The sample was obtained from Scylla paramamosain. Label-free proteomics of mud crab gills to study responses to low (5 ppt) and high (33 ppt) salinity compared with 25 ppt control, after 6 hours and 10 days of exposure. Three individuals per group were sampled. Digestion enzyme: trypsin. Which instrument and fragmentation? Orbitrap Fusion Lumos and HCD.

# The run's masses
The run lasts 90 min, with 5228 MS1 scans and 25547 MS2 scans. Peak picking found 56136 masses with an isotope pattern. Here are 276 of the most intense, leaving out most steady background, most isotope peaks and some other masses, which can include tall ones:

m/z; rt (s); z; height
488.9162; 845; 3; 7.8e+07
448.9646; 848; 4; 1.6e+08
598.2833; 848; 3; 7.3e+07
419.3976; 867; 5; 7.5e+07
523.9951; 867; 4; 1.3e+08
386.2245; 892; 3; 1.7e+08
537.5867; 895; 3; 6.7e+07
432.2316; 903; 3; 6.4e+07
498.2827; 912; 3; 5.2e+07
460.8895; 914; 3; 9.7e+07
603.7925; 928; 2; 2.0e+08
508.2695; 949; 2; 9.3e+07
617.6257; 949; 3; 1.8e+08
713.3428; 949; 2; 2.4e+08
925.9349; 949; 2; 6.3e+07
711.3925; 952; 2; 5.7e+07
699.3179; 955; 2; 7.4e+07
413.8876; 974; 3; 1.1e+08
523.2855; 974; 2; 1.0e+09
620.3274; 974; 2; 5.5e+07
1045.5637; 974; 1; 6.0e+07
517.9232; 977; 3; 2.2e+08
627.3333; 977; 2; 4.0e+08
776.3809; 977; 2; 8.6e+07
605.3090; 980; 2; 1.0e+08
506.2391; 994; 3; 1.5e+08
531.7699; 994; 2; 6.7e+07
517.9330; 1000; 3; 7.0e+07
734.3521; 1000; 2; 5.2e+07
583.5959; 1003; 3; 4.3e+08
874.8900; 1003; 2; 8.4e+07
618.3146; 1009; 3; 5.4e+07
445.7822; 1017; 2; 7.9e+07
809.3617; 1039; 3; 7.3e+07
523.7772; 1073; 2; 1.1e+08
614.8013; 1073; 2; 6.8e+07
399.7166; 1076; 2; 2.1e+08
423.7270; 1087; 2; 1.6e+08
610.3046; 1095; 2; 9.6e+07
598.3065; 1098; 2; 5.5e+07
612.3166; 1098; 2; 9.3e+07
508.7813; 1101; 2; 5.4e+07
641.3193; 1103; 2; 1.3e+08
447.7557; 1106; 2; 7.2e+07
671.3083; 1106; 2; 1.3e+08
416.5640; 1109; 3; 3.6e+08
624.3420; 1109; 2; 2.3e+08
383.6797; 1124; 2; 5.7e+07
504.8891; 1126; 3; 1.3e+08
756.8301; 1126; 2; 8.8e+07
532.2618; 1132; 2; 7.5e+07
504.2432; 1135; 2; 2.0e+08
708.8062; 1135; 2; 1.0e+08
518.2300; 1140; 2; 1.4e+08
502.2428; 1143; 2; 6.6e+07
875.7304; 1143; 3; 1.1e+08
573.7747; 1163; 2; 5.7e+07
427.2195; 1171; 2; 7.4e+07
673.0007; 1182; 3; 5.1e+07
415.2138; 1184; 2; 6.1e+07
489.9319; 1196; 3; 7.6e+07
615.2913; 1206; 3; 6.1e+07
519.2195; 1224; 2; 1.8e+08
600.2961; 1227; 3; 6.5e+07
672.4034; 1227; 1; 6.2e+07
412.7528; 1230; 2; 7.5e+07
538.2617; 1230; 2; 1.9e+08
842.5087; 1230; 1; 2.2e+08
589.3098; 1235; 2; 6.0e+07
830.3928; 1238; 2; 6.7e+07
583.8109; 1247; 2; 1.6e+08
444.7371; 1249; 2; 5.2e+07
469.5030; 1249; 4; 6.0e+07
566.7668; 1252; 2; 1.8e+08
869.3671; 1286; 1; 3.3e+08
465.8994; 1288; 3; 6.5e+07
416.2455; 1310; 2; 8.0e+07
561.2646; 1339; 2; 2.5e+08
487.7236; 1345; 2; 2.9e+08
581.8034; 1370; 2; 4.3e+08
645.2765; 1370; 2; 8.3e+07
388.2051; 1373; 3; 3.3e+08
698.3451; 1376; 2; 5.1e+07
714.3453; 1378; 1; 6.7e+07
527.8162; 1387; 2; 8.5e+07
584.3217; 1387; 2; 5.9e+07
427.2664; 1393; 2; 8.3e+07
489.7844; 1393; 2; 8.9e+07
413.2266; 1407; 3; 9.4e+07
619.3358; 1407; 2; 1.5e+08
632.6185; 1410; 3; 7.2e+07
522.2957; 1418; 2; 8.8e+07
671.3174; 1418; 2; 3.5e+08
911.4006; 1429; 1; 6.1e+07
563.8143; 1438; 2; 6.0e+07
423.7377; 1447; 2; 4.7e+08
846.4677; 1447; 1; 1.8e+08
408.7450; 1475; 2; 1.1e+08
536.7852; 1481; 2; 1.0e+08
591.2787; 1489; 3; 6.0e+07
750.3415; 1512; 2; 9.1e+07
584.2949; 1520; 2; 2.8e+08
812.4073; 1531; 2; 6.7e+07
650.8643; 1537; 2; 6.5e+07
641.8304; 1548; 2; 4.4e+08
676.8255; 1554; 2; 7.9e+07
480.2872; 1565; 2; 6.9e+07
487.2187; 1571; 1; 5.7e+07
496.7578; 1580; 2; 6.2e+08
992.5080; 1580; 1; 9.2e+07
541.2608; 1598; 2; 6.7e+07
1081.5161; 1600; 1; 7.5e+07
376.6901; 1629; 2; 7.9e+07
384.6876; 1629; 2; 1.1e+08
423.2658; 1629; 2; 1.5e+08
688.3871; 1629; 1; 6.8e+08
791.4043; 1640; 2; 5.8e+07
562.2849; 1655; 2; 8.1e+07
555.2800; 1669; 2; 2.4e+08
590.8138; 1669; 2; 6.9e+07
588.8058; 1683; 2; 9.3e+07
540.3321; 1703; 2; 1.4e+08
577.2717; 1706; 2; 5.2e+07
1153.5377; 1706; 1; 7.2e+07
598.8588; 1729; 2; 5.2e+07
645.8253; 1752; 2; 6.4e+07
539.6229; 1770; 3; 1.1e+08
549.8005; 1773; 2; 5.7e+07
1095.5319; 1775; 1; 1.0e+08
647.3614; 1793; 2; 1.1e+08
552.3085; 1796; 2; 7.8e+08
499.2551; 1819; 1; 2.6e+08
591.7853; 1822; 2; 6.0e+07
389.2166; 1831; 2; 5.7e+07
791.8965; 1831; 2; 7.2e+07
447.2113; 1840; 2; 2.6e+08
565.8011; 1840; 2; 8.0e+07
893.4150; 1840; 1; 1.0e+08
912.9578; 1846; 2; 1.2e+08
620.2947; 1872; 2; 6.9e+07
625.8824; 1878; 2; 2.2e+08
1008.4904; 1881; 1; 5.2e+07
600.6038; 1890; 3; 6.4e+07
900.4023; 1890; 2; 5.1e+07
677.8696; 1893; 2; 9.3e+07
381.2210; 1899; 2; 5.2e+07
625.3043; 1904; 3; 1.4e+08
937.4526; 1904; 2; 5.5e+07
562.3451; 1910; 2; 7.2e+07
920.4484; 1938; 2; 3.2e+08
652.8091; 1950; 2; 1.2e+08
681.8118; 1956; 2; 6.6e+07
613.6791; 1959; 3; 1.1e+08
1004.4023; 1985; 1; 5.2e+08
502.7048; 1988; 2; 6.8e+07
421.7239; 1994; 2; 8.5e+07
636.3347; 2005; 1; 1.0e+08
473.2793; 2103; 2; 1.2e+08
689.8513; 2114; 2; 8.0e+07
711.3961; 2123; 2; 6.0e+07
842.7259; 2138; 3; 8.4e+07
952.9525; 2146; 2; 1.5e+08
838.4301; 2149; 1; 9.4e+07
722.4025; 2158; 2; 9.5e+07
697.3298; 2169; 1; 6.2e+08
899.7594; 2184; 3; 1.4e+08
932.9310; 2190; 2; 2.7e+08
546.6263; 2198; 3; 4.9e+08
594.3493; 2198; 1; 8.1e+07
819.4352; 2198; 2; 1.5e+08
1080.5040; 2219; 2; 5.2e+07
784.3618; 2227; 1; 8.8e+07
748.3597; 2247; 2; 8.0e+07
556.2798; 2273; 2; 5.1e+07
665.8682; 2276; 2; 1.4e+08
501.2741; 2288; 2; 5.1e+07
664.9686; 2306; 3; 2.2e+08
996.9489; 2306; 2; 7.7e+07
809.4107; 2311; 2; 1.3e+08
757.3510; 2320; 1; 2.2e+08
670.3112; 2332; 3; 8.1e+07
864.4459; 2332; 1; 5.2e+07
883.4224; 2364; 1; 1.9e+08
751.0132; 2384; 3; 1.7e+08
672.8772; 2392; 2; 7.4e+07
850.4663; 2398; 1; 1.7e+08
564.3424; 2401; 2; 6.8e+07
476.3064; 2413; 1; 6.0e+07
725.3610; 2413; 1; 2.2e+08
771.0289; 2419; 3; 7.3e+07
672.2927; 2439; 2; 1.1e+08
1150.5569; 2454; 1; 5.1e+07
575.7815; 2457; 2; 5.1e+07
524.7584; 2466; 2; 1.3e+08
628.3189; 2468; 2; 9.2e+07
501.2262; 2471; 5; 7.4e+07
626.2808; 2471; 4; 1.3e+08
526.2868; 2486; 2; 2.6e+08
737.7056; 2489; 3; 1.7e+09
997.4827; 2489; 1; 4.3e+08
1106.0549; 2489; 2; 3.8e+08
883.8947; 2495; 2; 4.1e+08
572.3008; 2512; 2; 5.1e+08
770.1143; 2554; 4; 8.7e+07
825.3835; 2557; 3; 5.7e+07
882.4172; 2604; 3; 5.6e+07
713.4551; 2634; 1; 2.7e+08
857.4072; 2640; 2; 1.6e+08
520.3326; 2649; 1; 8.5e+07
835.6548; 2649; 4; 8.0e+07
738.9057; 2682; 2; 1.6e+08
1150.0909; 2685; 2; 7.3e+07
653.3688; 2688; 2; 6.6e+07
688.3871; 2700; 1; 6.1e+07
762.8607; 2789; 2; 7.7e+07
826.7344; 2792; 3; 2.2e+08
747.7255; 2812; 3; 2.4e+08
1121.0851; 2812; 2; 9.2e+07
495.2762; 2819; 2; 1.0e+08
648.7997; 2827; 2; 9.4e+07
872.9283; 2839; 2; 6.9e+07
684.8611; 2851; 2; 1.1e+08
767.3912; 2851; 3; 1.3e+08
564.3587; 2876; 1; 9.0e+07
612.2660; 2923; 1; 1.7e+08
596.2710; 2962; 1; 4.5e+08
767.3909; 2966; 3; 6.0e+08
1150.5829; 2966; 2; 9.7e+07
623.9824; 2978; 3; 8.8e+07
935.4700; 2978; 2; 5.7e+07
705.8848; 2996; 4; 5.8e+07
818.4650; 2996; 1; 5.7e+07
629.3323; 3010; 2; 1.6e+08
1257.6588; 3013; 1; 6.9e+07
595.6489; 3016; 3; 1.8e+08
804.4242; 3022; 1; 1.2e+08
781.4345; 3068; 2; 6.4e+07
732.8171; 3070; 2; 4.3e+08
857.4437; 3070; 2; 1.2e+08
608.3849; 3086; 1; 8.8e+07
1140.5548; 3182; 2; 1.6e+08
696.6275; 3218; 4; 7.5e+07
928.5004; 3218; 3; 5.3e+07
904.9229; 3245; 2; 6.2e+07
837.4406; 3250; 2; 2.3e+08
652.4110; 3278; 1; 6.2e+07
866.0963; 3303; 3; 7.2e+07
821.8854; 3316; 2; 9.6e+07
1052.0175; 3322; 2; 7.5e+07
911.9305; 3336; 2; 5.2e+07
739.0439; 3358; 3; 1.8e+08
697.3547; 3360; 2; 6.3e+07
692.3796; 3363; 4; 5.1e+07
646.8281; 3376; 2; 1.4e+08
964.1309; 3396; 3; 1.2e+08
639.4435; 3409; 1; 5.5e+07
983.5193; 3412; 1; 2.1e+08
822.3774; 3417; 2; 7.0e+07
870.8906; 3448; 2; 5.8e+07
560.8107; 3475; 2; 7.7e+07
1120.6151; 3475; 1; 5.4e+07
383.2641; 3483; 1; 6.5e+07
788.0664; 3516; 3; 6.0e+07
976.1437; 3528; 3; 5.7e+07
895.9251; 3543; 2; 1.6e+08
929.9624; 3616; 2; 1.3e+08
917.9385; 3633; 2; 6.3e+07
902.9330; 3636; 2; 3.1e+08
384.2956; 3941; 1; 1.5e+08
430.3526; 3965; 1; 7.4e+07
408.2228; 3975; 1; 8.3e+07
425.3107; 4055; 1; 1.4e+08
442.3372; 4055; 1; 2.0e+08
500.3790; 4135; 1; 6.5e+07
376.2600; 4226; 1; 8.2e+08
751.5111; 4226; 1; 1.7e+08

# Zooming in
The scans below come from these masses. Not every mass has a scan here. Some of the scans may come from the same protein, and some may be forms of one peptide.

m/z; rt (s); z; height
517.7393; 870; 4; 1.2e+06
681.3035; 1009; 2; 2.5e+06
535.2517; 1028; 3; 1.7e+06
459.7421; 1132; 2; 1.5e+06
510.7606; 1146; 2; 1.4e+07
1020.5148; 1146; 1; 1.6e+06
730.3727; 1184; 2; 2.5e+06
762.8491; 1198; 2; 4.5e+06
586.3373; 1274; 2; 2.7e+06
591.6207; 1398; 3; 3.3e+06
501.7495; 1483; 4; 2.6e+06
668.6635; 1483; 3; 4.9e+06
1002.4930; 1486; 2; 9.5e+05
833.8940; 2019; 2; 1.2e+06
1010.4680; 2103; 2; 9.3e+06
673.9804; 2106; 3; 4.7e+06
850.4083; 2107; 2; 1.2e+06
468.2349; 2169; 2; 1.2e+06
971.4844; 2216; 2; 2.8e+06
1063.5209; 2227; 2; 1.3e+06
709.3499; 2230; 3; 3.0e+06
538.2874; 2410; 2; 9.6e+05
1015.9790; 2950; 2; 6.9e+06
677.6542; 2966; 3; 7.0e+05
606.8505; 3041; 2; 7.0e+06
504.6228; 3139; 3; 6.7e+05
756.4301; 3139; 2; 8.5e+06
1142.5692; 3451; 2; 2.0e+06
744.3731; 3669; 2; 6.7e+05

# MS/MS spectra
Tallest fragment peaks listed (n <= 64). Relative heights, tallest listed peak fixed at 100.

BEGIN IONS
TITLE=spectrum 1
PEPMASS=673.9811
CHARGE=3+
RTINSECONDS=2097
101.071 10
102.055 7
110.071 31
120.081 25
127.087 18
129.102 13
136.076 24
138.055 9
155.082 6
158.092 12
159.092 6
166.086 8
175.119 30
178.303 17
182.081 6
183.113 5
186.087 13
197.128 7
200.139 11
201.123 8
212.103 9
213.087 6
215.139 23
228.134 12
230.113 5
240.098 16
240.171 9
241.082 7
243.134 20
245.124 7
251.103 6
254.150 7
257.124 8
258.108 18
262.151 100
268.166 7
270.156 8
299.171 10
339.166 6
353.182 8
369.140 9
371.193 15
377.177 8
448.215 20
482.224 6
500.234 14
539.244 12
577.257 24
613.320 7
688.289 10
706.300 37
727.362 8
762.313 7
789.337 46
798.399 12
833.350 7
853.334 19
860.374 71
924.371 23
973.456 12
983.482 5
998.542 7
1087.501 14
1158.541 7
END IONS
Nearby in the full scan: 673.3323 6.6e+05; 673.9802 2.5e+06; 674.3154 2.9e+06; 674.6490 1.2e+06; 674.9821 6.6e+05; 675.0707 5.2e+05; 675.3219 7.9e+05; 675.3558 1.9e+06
Fragment ions: Imm-Q (101.071), Imm-E (102.055), y1-NH3 (158.092), y1 (175.119), internal NA (186.087), internal LN-CO (200.139), a2 (215.139), internal LN (228.134), internal EQ-CO (230.113), internal EQ-H2O (240.098), b2 (243.134), y2-NH3 (245.124), internal NAA (257.124), internal EQ (258.108), y2 (262.151), internal LNA (299.171), b3-H2O (353.182), b3 (371.193), y3 (377.177), y4 (448.215), b4-H2O (482.224), b4 (500.234), y5 (577.257), b5 (613.320), y6-H2O (688.289), y6 (706.300), b6 (727.362), y7-CH4SO (789.337), b7 (798.399), y7 (853.334), y8-CH4SO (860.374), y8 (924.371), y9-CH4SO (973.456), b9 (983.482), y10-CH4SO (1087.501), y11-CH4SO (1158.541)
Top hit: LEQELNAANIAM[Oxidation]EEADSR (confidence 0.99)
Source protein: Myosin motor domain-containing protein (O3P69_018921, A0AAW0SHC1)

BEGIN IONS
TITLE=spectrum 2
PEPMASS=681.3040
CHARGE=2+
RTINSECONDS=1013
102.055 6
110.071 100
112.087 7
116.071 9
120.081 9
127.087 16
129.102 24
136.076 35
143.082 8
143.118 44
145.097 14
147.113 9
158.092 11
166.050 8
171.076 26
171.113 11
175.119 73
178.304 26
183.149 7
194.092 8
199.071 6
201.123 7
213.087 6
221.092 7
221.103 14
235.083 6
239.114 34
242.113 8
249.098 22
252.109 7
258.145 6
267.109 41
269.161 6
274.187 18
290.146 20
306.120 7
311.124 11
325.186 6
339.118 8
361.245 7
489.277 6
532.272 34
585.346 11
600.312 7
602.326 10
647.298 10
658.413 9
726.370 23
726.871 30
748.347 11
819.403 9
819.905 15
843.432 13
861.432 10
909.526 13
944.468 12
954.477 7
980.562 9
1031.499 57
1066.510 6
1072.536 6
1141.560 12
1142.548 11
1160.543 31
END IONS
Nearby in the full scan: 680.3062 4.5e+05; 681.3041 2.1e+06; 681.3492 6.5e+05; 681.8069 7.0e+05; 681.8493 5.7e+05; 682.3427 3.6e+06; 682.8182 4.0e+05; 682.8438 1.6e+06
Fragment ions: Imm-E (102.055), Imm-H (110.071), Imm-R-NH3 (112.087), y1-NH3 (158.092), y1 (175.119), a2 (239.114), b2-H2O (249.098), b2 (267.109), y2 (290.146), y4 (532.272), y5 (647.298), y6 (748.347), y7 (861.432), y8-CH4SO (944.468), y9-CH4SO (1031.499), y10-CH4SO (1160.543)
Top hit: HESM[Oxidation]LTDLEDR (confidence 0.99)
Source protein: Myosin motor domain-containing protein (O3P69_018921, A0AAW0SHC1)

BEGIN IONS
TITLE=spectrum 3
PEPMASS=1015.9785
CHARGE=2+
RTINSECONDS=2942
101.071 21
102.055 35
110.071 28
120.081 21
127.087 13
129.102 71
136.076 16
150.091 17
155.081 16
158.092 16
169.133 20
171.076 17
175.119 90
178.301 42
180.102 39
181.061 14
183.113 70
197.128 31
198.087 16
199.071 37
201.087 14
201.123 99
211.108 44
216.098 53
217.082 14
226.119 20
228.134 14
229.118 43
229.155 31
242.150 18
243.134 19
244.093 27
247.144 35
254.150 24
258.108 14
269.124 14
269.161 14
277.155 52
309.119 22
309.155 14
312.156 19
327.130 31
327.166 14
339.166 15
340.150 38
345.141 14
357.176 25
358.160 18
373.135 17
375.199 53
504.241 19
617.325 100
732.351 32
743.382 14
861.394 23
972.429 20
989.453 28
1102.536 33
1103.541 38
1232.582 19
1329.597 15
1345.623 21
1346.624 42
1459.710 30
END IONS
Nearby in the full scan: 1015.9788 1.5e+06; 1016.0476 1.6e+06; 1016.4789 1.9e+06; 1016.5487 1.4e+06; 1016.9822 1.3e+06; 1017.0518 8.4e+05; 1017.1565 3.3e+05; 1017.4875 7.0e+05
Fragment ions: Imm-Q (101.071), a1 (102.055), y1-NH3 (158.092), y1 (175.119), a2 (201.123), b2-H2O (211.108), b2 (229.118), internal ESQ-H2O (327.130), internal LNE-H2O (339.166), b3-H2O (340.150), internal ESQ (345.141), internal LNE (357.176), b3 (358.160), internal QED (373.135), y3 (375.199), y4 (504.241), y5 (617.325), y6 (732.351), y7 (861.394), y8-NH3 (972.429), y8 (989.453), y9 (1102.536), y9 13C (1103.541), y11 (1345.623)
Top hit: EVESQLNELQEDLEAER (confidence 0.99)
Source protein: Myosin motor domain-containing protein (O3P69_018921, A0AAW0SHC1)

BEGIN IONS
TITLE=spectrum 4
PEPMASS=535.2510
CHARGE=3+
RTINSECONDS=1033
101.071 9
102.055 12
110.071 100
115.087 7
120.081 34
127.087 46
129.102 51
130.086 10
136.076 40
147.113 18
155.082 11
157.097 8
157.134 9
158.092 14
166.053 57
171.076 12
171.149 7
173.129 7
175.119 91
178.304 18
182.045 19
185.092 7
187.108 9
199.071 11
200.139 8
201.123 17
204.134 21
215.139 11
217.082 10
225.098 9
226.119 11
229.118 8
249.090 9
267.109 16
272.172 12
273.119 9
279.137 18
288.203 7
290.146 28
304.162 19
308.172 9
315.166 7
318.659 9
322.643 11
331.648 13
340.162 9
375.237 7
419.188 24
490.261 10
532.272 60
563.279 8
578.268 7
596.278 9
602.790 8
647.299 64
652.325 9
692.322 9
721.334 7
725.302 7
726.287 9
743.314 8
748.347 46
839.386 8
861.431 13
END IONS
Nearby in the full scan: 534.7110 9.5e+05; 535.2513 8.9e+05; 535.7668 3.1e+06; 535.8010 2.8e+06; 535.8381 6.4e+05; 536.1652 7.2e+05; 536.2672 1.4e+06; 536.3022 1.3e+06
Compared with scan 2, the neutral mass is about 242.14 Da heavier. Shared peaks include that scan's y1, y2, y4, y5, y6 and y7.
Fragment ions: Imm-E (102.055), Imm-H (110.071), y1-NH3 (158.092), y1 (175.119), internal ES-H2O (199.071), internal DL-CO (201.123), internal LT (215.139), internal ES (217.082), b2-NH3 (226.119), internal DL (229.118), internal HE (267.109), y2-NH3 (273.119), y2 (290.146), y3 (419.188), y4 (532.272), b5-H2O (578.268), b5 (596.278), y5 (647.299), b6-H2O (725.302), b6-NH3 (726.287), b6 (743.314), y6 (748.347), y7 (861.431)
Top hit: AK[Carbamyl]HESM[Oxidation]LTDLEDR (confidence 0.85)
Source protein: Myosin motor domain-containing protein (O3P69_018921, A0AAW0SHC1)

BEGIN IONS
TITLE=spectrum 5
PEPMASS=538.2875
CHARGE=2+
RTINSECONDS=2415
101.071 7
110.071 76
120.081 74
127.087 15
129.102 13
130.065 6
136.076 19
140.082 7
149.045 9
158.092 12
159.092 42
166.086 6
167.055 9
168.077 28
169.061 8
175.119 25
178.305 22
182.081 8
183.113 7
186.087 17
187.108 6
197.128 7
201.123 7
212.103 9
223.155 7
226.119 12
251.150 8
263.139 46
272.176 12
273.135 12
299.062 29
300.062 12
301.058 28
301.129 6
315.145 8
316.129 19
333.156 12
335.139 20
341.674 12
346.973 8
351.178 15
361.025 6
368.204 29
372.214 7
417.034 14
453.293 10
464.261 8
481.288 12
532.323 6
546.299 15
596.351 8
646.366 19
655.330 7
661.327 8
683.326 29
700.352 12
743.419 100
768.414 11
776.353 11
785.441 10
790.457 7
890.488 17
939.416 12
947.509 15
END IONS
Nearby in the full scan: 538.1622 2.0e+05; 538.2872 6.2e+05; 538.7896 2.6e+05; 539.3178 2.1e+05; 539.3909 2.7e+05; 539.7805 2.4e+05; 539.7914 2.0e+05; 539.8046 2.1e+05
Fragment ions: a1 (101.071), Imm-F (120.081), a2 (158.092), y1 (166.086), b2-H2O (168.077), b2-NH3 (169.061), b2 (186.087), internal PN (212.103), y2 (263.139), b3-H2O (315.145), b3-NH3 (316.129), b3 (333.156), b6-H2O^2+ (341.674), internal PNR (368.204), y6^2+ (372.214), internal PNRI (481.288), y4 (532.323), y5 (646.366), b6-NH3 (683.326), b6 (700.352), y6 (743.419), y7 (890.488), y8 (947.509)
Top hit: QGFPNRIPF (confidence 0.99)
Source protein: Myosin motor domain-containing protein (O3P69_018921, A0AAW0SHC1)

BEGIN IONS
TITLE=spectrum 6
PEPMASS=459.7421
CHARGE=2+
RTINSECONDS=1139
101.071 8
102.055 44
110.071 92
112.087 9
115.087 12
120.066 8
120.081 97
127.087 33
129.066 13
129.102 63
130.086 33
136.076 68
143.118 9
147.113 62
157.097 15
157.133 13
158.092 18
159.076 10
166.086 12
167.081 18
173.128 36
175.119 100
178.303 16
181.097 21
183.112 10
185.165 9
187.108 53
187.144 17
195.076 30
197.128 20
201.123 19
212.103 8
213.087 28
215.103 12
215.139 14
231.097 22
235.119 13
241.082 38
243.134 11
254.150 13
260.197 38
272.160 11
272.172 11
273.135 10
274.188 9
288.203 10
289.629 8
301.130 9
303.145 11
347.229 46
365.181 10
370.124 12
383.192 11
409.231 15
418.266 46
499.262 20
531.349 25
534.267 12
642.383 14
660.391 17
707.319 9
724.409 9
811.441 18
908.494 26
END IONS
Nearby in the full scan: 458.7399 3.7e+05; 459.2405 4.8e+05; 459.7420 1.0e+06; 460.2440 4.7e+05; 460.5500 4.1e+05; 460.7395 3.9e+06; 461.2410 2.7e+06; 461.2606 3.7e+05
Fragment ions: a1 (102.055), y1-H2O (129.102), y1-NH3 (130.086), y1 (147.113), y4-NH3^2+ (201.123), a2 (231.097), b2-H2O (241.082), internal LAS-H2O (254.150), y2 (260.197), internal LAS (272.160), y3 (347.229), b3-H2O (370.124), y4 (418.266), y5 (531.349), y6-H2O (642.383), y6 (660.391)
Top hit: EEELASLK (confidence 0.98)
Source protein: Myosin motor domain-containing protein (O3P69_018921, A0AAW0SHC1)

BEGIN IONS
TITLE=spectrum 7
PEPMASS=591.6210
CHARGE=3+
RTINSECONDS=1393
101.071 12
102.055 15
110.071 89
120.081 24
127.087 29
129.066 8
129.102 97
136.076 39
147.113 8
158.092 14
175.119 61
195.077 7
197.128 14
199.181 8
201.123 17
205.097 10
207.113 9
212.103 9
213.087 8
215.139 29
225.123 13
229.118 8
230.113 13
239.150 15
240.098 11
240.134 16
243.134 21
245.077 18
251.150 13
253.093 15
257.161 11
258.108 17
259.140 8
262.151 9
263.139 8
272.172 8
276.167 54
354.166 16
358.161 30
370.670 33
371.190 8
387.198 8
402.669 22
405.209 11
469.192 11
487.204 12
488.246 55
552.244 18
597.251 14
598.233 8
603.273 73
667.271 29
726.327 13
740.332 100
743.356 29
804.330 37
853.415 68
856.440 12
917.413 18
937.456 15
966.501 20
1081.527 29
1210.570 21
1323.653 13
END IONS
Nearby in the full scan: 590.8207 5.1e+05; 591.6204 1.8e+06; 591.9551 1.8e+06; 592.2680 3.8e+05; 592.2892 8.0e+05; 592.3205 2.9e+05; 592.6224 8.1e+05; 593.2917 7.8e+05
Fragment ions: Imm-Q (101.071), Imm-E (102.055), Imm-H (110.071), b2-H2O^2+ (120.081), y1-NH3 (158.092), y1 (175.119), b2-H2O (239.150), b2-NH3 (240.134), b2 (257.161), y2-NH3 (259.140), y2 (276.167), internal LED (358.161), y6-CH4SO^2+ (370.670), internal QEL (371.190), y3-H2O (387.198), y6^2+ (402.669), y3 (405.209), internal ELED (487.204), y4-CH4SO (488.246), y4 (552.244), y5-CH4SO (603.273), y5 (667.271), b6-NH3 (726.327), y6-CH4SO (740.332), b6 (743.356), y6 (804.330), y7-CH4SO (853.415), b7 (856.440), y7 (917.413), y8-CH4SO (966.501), y9-CH4SO (1081.527), y10-CH4SO (1210.570), y11-CH4SO (1323.653)
Top hit: KQELEDILHDM[Oxidation]ETR (confidence 0.99)
Source protein: Myosin motor domain-containing protein (O3P69_018921, A0AAW0SHC1)

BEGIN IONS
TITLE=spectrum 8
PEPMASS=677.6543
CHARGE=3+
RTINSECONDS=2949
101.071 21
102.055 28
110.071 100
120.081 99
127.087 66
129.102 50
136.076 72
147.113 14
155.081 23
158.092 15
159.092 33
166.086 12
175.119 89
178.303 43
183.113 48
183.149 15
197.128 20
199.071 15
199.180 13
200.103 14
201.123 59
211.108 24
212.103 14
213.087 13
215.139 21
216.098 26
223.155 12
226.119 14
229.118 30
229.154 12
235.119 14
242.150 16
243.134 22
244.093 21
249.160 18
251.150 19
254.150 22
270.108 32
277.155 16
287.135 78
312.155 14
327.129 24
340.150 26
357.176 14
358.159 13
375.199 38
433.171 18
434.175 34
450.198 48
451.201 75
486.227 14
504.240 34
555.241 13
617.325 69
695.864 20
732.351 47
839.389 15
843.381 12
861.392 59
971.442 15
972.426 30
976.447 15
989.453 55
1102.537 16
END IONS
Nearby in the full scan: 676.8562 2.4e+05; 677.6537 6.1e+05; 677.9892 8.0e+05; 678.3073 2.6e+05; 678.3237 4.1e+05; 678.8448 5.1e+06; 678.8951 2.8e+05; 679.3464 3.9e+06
The same neutral mass as scan 3, in a different charge state and at about the same time. Shared peaks include that scan's y1, y3, y4, y5, y6, y7, y8 and y9.
Fragment ions: Imm-Q (101.071), a1 (102.055), y1-NH3 (158.092), y1 (175.119), a2 (201.123), b2-H2O (211.108), b2 (229.118), y2-NH3 (287.135), b3-H2O (340.150), internal LNE (357.176), b3 (358.159), y3 (375.199), y4-H2O (486.227), y4 (504.240), b5-H2O (555.241), y5 (617.325), y6 (732.351), y7-H2O (843.381), y7 (861.392), y8-H2O (971.442), y8-NH3 (972.426), y8 (989.453), y9 (1102.537)
Top hit: EVESQLNELQEDLEAER (confidence 0.99)
Source protein: Myosin motor domain-containing protein (O3P69_018921, A0AAW0SHC1)

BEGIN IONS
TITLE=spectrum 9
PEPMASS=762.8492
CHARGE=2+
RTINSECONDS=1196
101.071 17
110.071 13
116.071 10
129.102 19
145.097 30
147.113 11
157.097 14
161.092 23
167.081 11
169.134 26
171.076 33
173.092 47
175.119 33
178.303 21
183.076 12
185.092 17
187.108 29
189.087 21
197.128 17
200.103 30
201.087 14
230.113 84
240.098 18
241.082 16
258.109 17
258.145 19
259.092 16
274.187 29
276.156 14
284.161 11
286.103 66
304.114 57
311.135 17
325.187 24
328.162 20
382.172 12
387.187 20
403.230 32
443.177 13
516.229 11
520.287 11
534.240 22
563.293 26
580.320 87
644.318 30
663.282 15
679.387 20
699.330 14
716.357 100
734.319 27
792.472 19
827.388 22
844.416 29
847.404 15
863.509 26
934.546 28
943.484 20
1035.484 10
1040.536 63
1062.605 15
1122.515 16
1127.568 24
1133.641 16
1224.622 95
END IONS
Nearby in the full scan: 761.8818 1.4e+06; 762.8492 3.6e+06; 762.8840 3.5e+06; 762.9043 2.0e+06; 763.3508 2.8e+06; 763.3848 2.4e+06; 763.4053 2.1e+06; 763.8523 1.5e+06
Fragment ions: y1-H2O (129.102), y1 (147.113), a2 (161.092), b2-H2O (171.076), b2 (189.087), y2-H2O (258.145), y2 (276.156), b3-H2O (286.103), b3 (304.114), y3-H2O (387.187), y4-H2O (516.229), y4 (534.240), y5 (663.282), y6 (734.319), y7 (847.404), y9 (1035.484), y10 (1122.515)
Top hit: TSDVSSTLAEEEEK (confidence 0.99)
Source protein: Myosin motor domain-containing protein (O3P69_018921, A0AAW0SHC1)

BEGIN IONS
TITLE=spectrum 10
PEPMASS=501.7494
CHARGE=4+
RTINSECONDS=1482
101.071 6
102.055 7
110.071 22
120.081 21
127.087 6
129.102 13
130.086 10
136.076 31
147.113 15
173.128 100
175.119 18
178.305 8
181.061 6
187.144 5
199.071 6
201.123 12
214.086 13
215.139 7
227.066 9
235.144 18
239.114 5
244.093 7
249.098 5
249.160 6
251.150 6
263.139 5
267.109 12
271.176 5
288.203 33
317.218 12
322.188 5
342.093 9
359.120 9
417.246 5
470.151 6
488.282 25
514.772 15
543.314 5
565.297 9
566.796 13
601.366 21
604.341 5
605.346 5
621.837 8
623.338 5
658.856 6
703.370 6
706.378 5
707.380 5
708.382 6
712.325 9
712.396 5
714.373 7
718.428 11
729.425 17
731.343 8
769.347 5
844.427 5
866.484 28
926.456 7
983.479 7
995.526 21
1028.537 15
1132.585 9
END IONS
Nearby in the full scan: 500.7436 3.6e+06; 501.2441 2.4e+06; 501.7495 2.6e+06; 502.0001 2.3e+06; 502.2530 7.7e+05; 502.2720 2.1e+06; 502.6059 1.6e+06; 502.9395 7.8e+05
Fragment ions: Imm-Q (101.071), Imm-E (102.055), Imm-H (110.071), a2 (173.128), y1 (175.119), b2 (201.123), internal HE-CO (239.114), internal DQ (244.093), internal HE-H2O (249.098), internal LH (251.150), internal HE (267.109), y2-NH3 (271.176), y2 (288.203), internal ALH (322.188), internal DDQ (359.120), y3 (417.246), y4 (488.282), y9^2+ (566.796), y5 (601.366), y10^2+ (623.338), y11^2+ (658.856), y6-NH3 (712.396), y12-NH3^2+ (714.373), y6 (729.425), y7 (866.484), y8 (995.526), y9 (1132.585)
Top hit: SLEDDQALHEHQIAELR (confidence 0.99)
Source protein: Myosin motor domain-containing protein (O3P69_018921, A0AAW0SHC1)

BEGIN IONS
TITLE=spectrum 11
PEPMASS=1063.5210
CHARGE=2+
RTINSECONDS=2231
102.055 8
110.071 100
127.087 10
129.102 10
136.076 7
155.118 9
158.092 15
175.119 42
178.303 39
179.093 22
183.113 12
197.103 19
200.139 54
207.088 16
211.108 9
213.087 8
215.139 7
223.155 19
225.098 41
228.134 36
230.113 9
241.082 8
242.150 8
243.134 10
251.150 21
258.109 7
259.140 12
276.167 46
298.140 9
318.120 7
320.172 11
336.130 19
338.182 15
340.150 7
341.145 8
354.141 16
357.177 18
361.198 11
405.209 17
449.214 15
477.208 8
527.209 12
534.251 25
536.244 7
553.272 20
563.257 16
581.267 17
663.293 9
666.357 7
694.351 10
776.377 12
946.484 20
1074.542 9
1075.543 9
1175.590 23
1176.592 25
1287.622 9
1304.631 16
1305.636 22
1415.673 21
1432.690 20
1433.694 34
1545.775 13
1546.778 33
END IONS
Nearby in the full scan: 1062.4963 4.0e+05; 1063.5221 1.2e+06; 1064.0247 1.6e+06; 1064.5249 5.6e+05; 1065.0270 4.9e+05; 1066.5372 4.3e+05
Fragment ions: Imm-E (102.055), Imm-H (110.071), y1-NH3 (158.092), y1 (175.119), internal SH-CO (197.103), a2 (200.139), internal SH-H2O (207.088), b2-NH3 (211.108), internal LE-CO (215.139), internal HL-CO (223.155), internal SH (225.098), b2 (228.134), internal TQ (230.113), internal LQ (242.150), internal LE (243.134), internal HL (251.150), internal QE (258.109), y2-NH3 (259.140), y2 (276.167), internal SHL-H2O (320.172), internal ESH-H2O (336.130), internal SHL (338.182), b3-NH3 (340.150), internal ESH (354.141), b3 (357.177), y3 (405.209), y4 (534.251), a5 (553.272), b5-H2O (563.257), b5 (581.267), y5 (663.293), a6 (666.357), b6 (694.351), y6 (776.377), y8 (946.484), y9 (1074.542), y9 13C (1075.543), y10 (1175.590), y10 13C (1176.592), y11 (1304.631), y11 13C (1305.636), y12-NH3 (1415.673), y12 (1432.690), y13 (1545.775)
Top hit: NLESHLQETQGLLEEETR (confidence 0.99)
Source protein: Myosin motor domain-containing protein (O3P69_018921, A0AAW0SHC1)

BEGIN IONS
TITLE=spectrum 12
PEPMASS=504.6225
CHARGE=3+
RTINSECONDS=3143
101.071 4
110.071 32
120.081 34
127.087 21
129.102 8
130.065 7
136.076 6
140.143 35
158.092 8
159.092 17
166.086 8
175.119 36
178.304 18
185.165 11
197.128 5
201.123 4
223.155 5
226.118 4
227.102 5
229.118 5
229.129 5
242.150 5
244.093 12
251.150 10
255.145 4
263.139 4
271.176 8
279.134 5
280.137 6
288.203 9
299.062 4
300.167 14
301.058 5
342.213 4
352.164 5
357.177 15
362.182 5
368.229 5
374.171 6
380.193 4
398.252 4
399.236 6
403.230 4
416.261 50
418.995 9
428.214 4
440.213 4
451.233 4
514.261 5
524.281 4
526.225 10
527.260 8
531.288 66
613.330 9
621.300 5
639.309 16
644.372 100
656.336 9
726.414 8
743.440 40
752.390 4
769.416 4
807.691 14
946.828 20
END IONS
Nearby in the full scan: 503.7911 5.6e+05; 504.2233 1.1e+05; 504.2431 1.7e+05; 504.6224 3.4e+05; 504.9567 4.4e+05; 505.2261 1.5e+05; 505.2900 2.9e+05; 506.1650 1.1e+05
Fragment ions: a2 (101.071), y1-NH3 (158.092), y1 (175.119), internal ID-CO (201.123), internal ID (229.118), internal GK[Carbamyl] (229.129), internal QL (242.150), internal DQ (244.093), y2-NH3 (271.176), y2 (288.203), b3 (300.167), internal GK[Carbamyl]I (342.213), internal LDQ (357.177), y3-H2O (398.252), y3-NH3 (399.236), y3 (416.261), y4-NH3 (514.261), y4 (531.288), b7-NH3 (639.309), y5 (644.372), b7 (656.336), y6-NH3 (726.414), y6 (743.440), b8-NH3 (752.390), b8 (769.416)
Top hit: AGK[Carbamyl]IDAGLVLDQLR (confidence 0.85)
Source protein: Myosin motor domain-containing protein (O3P69_018921, A0AAW0SHC1)

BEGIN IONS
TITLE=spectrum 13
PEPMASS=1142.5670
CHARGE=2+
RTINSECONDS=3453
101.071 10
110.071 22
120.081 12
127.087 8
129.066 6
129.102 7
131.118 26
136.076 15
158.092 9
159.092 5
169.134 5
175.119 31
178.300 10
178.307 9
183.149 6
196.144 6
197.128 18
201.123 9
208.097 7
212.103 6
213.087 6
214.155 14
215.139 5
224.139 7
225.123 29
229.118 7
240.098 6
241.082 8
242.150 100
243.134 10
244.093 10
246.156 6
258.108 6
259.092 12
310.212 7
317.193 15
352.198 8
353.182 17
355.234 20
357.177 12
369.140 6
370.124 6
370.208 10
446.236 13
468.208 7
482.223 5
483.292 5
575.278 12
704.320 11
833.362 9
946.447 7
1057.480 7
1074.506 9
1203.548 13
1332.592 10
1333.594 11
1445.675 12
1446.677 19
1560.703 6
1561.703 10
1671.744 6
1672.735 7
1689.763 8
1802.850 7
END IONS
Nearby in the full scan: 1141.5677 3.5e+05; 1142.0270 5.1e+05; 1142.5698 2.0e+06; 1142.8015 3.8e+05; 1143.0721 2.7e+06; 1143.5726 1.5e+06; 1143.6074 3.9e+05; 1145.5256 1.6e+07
Fragment ions: Imm-Q (101.071), y1-NH3 (158.092), y1 (175.119), internal DL-CO (201.123), a2 (214.155), internal LE-CO (215.139), b2-H2O (224.139), b2-NH3 (225.123), internal DL (229.118), internal EQ-H2O (240.098), internal EE-H2O (241.082), b2 (242.150), internal LE (243.134), internal QD (244.093), y2 (246.156), internal EQ (258.108), internal EE (259.092), y3 (317.193), b3 (355.234), internal IQD (357.177), internal QLQ (370.208), y4 (446.236), b4 (483.292), y5 (575.278), y6 (704.320), y7 (833.362), y8 (946.447), y9-NH3 (1057.480), y9 (1074.506), y10 (1203.548), y11 (1332.592), y11 13C (1333.594), y12 (1445.675), y12 13C (1446.677), y13 (1560.703), y13 13C (1561.703), y14-NH3 (1671.744), y14-NH3 13C (1672.735)
Top hit: LQLQIQDLEEQLEEEEAAR (confidence 0.99)
Source protein: Myosin motor domain-containing protein (O3P69_018921, A0AAW0SHC1)

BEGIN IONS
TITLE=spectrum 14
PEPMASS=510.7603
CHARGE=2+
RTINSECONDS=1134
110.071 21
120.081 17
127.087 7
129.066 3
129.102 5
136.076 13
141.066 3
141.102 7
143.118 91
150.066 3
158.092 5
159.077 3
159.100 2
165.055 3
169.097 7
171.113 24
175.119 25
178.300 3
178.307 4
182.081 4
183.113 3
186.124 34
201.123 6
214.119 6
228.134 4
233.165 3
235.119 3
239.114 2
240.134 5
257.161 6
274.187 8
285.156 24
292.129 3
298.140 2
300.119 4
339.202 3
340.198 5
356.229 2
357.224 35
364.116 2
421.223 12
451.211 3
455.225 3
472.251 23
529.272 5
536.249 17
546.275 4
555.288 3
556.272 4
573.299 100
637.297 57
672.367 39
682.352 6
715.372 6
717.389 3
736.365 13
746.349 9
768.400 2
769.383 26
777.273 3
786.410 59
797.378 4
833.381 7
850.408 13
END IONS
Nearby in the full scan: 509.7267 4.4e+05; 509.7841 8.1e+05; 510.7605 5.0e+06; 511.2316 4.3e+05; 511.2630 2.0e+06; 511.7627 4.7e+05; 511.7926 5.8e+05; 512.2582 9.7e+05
Fragment ions: a2 (143.118), y1-NH3 (158.092), b2 (171.113), y1 (175.119), a3 (257.161), y2 (274.187), b3 (285.156), y3-CH4SO (357.224), internal TDM[Oxidation] (364.116), y3 (421.223), y4-CH4SO (472.251), y4 (536.249), y5-CH4SO (573.299), y5 (637.297), y6-CH4SO (672.367), y6 (736.365), y7-CH4SO (786.410), y7-NH3 (833.381), y7 (850.408)
Top hit: GLNVTDM[Oxidation]VR (confidence 0.99)
Source protein: Myosin motor domain-containing protein (O3P69_018921, A0AAW0SHC1)

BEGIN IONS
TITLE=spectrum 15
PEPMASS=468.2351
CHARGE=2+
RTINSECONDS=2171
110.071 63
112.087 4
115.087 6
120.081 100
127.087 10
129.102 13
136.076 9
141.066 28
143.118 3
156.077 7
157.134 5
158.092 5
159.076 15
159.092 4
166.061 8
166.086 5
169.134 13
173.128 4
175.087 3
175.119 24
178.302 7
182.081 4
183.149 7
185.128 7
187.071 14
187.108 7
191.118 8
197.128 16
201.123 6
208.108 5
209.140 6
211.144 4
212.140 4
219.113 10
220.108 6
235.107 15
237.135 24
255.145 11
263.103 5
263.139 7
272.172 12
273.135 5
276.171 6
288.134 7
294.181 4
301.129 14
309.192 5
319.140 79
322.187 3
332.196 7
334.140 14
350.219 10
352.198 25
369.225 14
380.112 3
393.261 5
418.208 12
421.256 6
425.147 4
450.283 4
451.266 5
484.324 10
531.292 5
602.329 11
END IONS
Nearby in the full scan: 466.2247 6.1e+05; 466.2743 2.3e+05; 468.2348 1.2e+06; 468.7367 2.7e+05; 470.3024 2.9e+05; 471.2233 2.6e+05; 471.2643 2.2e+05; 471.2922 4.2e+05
Fragment ions: Imm-H (110.071), Imm-F (120.081), Imm-Y (136.076), internal AI-CO (157.134), a2 (159.076), y1 (182.081), internal AI (185.128), b2 (187.071), internal FA-CO (191.118), internal VH-CO (209.140), internal FA (219.113), internal DF-CO (235.107), internal VH (237.135), internal DF (263.103), y2-H2O (301.129), y2 (319.140), internal FAI (332.196), b3 (334.140), internal IVH (350.219), y3 (418.208), internal AIVH (421.256), y4 (531.292), y5 (602.329)
Top hit: ADFAIVHY (confidence 0.99)
Source protein: Myosin motor domain-containing protein (O3P69_018921, A0AAW0SHC1)

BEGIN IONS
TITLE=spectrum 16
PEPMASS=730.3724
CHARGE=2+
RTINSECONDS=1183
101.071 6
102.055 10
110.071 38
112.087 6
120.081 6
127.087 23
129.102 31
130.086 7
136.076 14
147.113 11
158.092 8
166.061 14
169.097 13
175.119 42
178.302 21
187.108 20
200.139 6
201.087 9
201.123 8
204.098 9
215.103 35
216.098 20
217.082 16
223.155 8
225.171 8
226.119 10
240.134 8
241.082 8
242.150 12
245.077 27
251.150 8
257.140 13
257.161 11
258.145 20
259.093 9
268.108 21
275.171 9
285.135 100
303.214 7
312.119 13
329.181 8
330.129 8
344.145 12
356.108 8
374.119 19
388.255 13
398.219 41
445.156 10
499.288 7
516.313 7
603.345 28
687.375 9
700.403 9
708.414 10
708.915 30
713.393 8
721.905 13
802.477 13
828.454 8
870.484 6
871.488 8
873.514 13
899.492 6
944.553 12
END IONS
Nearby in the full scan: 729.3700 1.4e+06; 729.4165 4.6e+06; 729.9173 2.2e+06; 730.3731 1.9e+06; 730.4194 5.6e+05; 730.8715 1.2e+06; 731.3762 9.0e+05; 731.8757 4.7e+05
Fragment ions: -
Top hit: unidentified

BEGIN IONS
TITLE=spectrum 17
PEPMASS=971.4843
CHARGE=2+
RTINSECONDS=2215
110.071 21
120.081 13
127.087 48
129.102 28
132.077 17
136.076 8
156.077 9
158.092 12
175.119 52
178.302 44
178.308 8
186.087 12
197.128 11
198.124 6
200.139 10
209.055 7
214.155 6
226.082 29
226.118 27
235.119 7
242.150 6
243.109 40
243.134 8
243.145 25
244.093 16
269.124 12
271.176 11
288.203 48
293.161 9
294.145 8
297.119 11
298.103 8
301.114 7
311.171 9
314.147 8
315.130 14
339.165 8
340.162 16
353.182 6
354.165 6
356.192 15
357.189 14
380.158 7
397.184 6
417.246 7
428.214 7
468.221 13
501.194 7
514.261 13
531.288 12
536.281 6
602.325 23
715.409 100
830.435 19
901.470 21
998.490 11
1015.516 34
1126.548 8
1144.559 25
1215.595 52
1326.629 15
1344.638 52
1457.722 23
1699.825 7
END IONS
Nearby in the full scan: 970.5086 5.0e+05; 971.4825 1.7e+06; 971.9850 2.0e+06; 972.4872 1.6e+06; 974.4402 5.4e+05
Fragment ions: y1-NH3 (158.092), y1 (175.119), internal NA (186.087), internal QL-CO (214.155), internal EN-H2O (226.082), b2-NH3 (226.118), internal QL (242.150), internal NQ (243.109), internal LE (243.134), b2 (243.145), internal EN (244.093), y2-NH3 (271.176), y2 (288.203), internal AEN-H2O (297.119), internal NAD (301.114), internal AEN (315.130), b3-NH3 (340.162), internal NQL (356.192), b3 (357.189), y3 (417.246), internal LANE (428.214), b4-NH3 (468.221), y4-NH3 (514.261), y4 (531.288), y5 (602.325), y6 (715.409), y7 (830.435), y8 (901.470), y9-NH3 (998.490), y9 (1015.516), y10-H2O (1126.548), y10 (1144.559), y11 (1215.595), y12-H2O (1326.629), y12 (1344.638), y13 (1457.722), y15 (1699.825)
Top hit: AK[Carbamyl]NQLEAENADLANELR (confidence 0.70); else [Carbamyl]-AKNQLEAENADLANELR (confidence 0.20)
Positional isomers that this scan does not fully resolve.
Source protein: Myosin motor domain-containing protein (O3P69_018921, A0AAW0SHC1)

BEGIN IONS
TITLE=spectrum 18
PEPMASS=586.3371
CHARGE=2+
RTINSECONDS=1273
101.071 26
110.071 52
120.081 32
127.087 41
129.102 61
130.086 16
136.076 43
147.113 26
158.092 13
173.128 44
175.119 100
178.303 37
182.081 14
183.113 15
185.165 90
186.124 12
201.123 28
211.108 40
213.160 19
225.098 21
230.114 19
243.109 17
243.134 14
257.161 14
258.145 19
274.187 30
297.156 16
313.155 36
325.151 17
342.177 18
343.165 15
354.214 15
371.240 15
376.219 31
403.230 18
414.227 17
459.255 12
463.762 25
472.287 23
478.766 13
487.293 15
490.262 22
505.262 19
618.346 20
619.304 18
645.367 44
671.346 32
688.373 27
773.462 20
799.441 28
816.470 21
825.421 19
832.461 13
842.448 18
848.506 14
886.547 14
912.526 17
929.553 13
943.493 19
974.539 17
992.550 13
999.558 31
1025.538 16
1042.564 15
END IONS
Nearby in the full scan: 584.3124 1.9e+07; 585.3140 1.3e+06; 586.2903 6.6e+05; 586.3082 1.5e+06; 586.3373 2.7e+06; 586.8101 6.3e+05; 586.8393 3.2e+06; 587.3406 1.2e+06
Fragment ions: Imm-Q (101.071), y1-H2O (129.102), y1-NH3 (130.086), y1 (147.113), a2 (185.165), b2 (213.160), y2-H2O (257.161), y2-NH3 (258.145), y3 (376.219), y4 (505.262), y5 (618.346)
Top hit: VIQNVLETQK (confidence 0.90)
Source protein: Myosin motor domain-containing protein (O3P69_018921, A0AAW0SHC1)

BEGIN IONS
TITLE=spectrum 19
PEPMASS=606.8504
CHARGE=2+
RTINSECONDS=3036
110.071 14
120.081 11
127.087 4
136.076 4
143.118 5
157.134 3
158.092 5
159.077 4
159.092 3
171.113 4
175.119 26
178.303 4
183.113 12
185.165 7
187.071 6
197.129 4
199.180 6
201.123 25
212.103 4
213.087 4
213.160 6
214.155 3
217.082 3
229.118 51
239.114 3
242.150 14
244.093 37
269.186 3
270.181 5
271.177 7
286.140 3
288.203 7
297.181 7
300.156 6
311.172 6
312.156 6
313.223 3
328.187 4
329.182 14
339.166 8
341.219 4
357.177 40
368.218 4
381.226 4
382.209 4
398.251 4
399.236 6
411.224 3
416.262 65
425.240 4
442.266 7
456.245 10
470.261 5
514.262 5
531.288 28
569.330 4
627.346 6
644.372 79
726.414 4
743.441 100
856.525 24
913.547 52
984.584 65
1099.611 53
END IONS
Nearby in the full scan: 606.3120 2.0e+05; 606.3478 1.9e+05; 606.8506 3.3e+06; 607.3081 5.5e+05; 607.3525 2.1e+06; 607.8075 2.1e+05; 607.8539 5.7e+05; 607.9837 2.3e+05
Relative to scan 12, the neutral mass is about 299.16 Da lighter. Shared peaks include that scan's y1, y2, y3, y4, y5 and y6. Shifted by that mass: that scan's b7 to 357.177 (b4 here), b8 to 470.261 (b5 here).
Fragment ions: internal GL-CO (143.118), y1-NH3 (158.092), internal DA-CO (159.077), internal GL (171.113), y1 (175.119), internal LV-CO (185.165), internal DA (187.071), a2 (201.123), internal LV (213.160), internal QL-CO (214.155), b2 (229.118), internal QL (242.150), internal DQ (244.093), internal GLV (270.181), y2-NH3 (271.177), y2 (288.203), b3 (300.156), internal VLD (328.187), a4 (329.182), b4-H2O (339.166), internal AGLV (341.219), b4 (357.177), y3-H2O (398.251), y3-NH3 (399.236), y3 (416.262), a5 (442.266), internal VLDQ (456.245), b5 (470.261), y4-NH3 (514.262), y4 (531.288), b6 (569.330), y5-NH3 (627.346), y5 (644.372), y6-NH3 (726.414), y6 (743.441), y7 (856.525), y8 (913.547), y9 (984.584), y10 (1099.611)
Top hit: IDAGLVLDQLR (confidence 0.99)
Source protein: Myosin motor domain-containing protein (O3P69_018921, A0AAW0SHC1)

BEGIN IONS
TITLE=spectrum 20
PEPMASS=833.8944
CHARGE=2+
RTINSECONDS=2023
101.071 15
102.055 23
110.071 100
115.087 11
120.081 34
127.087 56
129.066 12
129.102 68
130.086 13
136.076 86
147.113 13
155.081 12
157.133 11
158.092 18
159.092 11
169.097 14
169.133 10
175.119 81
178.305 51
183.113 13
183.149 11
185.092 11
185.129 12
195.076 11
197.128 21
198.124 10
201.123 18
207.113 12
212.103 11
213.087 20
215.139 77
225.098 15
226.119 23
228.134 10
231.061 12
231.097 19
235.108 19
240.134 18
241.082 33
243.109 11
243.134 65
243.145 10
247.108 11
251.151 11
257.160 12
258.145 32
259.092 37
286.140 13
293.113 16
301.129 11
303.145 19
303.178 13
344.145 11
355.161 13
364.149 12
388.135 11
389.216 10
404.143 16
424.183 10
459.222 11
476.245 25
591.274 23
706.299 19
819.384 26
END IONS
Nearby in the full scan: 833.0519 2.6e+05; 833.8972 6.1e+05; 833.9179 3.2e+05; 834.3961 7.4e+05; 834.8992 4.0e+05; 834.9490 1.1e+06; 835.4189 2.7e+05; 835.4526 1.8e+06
Fragment ions: Imm-Q (101.071), Imm-E (102.055), y1-H2O (129.102), y1-NH3 (130.086), Imm-Y (136.076), y1 (147.113), a2 (215.139), b2 (243.134), y2-H2O (257.160), y2-NH3 (258.145), internal LDD (344.145), internal EYA (364.149), internal EEE (388.135), y3 (389.216), y4-NH3 (459.222), y4 (476.245), y5 (591.274), y6 (706.299), y7 (819.384)
Top hit: LEEEYAILDDSNQK (confidence 0.99)
Source protein: Myosin motor domain-containing protein (O3P69_018921, A0AAW0SHC1)

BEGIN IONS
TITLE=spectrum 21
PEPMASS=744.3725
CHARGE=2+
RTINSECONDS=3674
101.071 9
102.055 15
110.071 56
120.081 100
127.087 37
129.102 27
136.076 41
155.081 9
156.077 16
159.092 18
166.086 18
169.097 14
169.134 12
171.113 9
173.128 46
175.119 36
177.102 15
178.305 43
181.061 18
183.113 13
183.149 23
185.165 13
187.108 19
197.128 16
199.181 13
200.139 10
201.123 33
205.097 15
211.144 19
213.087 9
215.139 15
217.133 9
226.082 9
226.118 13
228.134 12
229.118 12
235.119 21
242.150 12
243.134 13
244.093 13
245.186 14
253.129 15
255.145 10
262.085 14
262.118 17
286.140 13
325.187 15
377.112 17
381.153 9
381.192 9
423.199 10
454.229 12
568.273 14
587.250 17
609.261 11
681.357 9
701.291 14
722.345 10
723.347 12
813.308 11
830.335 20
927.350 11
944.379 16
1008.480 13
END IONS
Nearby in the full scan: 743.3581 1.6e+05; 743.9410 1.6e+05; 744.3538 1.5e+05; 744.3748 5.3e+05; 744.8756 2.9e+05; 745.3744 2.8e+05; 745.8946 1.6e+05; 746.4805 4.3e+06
Fragment ions: Imm-E (102.055), y2 (245.186), b2 (262.085), b3 (377.112), b5 (587.250), b6 (701.291), b7-NH3 (813.308), b7 (830.335), b8-NH3 (927.350), b8 (944.379)
Top hit: NM[Oxidation]DPLNENIVSLL (confidence 0.85)
Source protein: Myosin motor domain-containing protein (O3P69_018921, A0AAW0SHC1)

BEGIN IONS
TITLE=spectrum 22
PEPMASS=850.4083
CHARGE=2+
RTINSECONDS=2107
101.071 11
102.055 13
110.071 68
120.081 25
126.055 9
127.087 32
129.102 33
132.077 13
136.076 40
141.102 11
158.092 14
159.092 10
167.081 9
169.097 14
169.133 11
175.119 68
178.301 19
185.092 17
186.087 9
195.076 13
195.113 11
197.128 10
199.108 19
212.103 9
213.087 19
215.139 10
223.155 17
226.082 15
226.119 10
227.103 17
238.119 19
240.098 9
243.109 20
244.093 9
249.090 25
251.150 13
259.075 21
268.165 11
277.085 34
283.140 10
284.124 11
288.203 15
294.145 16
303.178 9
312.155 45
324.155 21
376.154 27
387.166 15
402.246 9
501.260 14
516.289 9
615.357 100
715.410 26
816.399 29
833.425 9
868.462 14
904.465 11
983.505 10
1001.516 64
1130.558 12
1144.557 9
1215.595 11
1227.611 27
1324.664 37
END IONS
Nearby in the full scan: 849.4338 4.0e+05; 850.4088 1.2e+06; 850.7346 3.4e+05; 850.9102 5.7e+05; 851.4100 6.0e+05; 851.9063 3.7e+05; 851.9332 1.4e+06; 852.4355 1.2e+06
Fragment ions: Imm-Q (101.071), Imm-E (102.055), y1-NH3 (158.092), y1 (175.119), b2-NH3 (226.082), b2 (243.109), y2 (288.203), y6 (715.410), y10 (1144.557), y11 (1215.595)
Top hit: NQLEAENADLANELR (confidence 0.55)
Source protein: Myosin motor domain-containing protein (O3P69_018921, A0AAW0SHC1), if the peptide is right

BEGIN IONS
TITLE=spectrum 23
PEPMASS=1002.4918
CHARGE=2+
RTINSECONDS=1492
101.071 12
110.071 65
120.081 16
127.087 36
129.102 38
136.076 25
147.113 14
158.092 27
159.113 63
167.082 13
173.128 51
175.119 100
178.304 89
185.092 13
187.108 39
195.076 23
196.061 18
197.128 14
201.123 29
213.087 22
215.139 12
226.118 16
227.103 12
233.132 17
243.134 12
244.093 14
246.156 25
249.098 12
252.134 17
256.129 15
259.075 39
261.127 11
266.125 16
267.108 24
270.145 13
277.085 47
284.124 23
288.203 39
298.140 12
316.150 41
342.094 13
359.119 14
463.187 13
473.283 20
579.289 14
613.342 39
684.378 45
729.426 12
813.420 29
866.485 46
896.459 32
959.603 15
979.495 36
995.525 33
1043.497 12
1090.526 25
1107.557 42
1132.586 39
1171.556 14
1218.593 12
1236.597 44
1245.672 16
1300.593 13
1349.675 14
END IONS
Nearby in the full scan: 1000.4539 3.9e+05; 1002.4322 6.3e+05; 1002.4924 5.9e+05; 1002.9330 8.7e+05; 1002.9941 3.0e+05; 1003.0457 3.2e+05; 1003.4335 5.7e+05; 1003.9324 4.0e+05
The same neutral mass as scan 10, at another charge and at about the same time. Shared peaks include scan 10's b2, y1, y2, y6, y7, y8 and y9.
Fragment ions: Imm-Q (101.071), Imm-H (110.071), y1-NH3 (158.092), a2 (173.128), y1 (175.119), b2 (201.123), y2 (288.203), internal DDQ (359.119), y6 (729.426), y7 (866.485), y8 (995.525), y9 (1132.586), y10 (1245.672)
Top hit: SLEDDQALHEHQIAELR (confidence 0.95)
Source protein: Myosin motor domain-containing protein (O3P69_018921, A0AAW0SHC1)

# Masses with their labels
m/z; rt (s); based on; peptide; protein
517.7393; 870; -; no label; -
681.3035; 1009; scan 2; HESM[Oxidation]LTDLEDR; Myosin motor domain-containing protein (A0AAW0SHC1)
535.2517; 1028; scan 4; AK[Carbamyl]HESM[Oxidation]LTDLEDR; Myosin motor domain-containing protein (A0AAW0SHC1)
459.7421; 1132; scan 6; EEELASLK; Myosin motor domain-containing protein (A0AAW0SHC1)
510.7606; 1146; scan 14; GLNVTDM[Oxidation]VR; Myosin motor domain-containing protein (A0AAW0SHC1)
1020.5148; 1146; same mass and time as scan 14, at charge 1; GLNVTDM[Oxidation]VR; Myosin motor domain-containing protein (A0AAW0SHC1)
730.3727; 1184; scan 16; no label; -
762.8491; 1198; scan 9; TSDVSSTLAEEEEK; Myosin motor domain-containing protein (A0AAW0SHC1)
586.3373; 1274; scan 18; VIQNVLETQK; Myosin motor domain-containing protein (A0AAW0SHC1)
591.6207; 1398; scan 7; KQELEDILHDM[Oxidation]ETR; Myosin motor domain-containing protein (A0AAW0SHC1)
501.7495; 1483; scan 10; SLEDDQALHEHQIAELR; Myosin motor domain-containing protein (A0AAW0SHC1)
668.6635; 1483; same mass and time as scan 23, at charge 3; SLEDDQALHEHQIAELR; Myosin motor domain-containing protein (A0AAW0SHC1)
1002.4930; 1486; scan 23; SLEDDQALHEHQIAELR; Myosin motor domain-containing protein (A0AAW0SHC1)
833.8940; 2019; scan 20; LEEEYAILDDSNQK; Myosin motor domain-containing protein (A0AAW0SHC1)
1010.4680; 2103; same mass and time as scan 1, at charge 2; LEQELNAANIAM[Oxidation]EEADSR; Myosin motor domain-containing protein (A0AAW0SHC1)
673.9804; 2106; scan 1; LEQELNAANIAM[Oxidation]EEADSR; Myosin motor domain-containing protein (A0AAW0SHC1)
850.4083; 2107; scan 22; NQLEAENADLANELR (uncertain); Myosin motor domain-containing protein (A0AAW0SHC1), if the peptide is right
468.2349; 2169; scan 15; ADFAIVHY; Myosin motor domain-containing protein (A0AAW0SHC1)
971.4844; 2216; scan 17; AK[Carbamyl]NQLEAENADLANELR (site uncertain); Myosin motor domain-containing protein (A0AAW0SHC1)
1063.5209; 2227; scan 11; NLESHLQETQGLLEEETR; Myosin motor domain-containing protein (A0AAW0SHC1)
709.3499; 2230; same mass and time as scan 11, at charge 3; NLESHLQETQGLLEEETR; Myosin motor domain-containing protein (A0AAW0SHC1)
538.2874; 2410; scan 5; QGFPNRIPF; Myosin motor domain-containing protein (A0AAW0SHC1)
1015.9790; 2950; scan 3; EVESQLNELQEDLEAER; Myosin motor domain-containing protein (A0AAW0SHC1)
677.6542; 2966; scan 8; EVESQLNELQEDLEAER; Myosin motor domain-containing protein (A0AAW0SHC1)
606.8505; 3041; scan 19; IDAGLVLDQLR; Myosin motor domain-containing protein (A0AAW0SHC1)
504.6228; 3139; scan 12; AGK[Carbamyl]IDAGLVLDQLR; Myosin motor domain-containing protein (A0AAW0SHC1)
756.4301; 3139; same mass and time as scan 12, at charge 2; AGK[Carbamyl]IDAGLVLDQLR; Myosin motor domain-containing protein (A0AAW0SHC1)
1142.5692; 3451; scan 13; LQLQIQDLEEQLEEEEAAR; Myosin motor domain-containing protein (A0AAW0SHC1)
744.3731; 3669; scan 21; NM[Oxidation]DPLNENIVSLL; Myosin motor domain-containing protein (A0AAW0SHC1)

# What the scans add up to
- Scans 1, 2, 3, 4, 5, 6, 7, 8, 9, 10, 11, 12, 13, 14, 15, 17, 18, 19, 20, 21 and 23: 19 peptides of Myosin motor domain-containing protein (O3P69_018921, A0AAW0SHC1). These scans cover residues 54-62, 237-244, 259-271, 347-360, 373-381, 523-532, 577-590, 608-626, 643-656, 668-681, 690-702, 775-791, 833-840, 842-858, 885-901, 945-962 and 972-989 of its 1675 residues. Scan 22 may belong here too.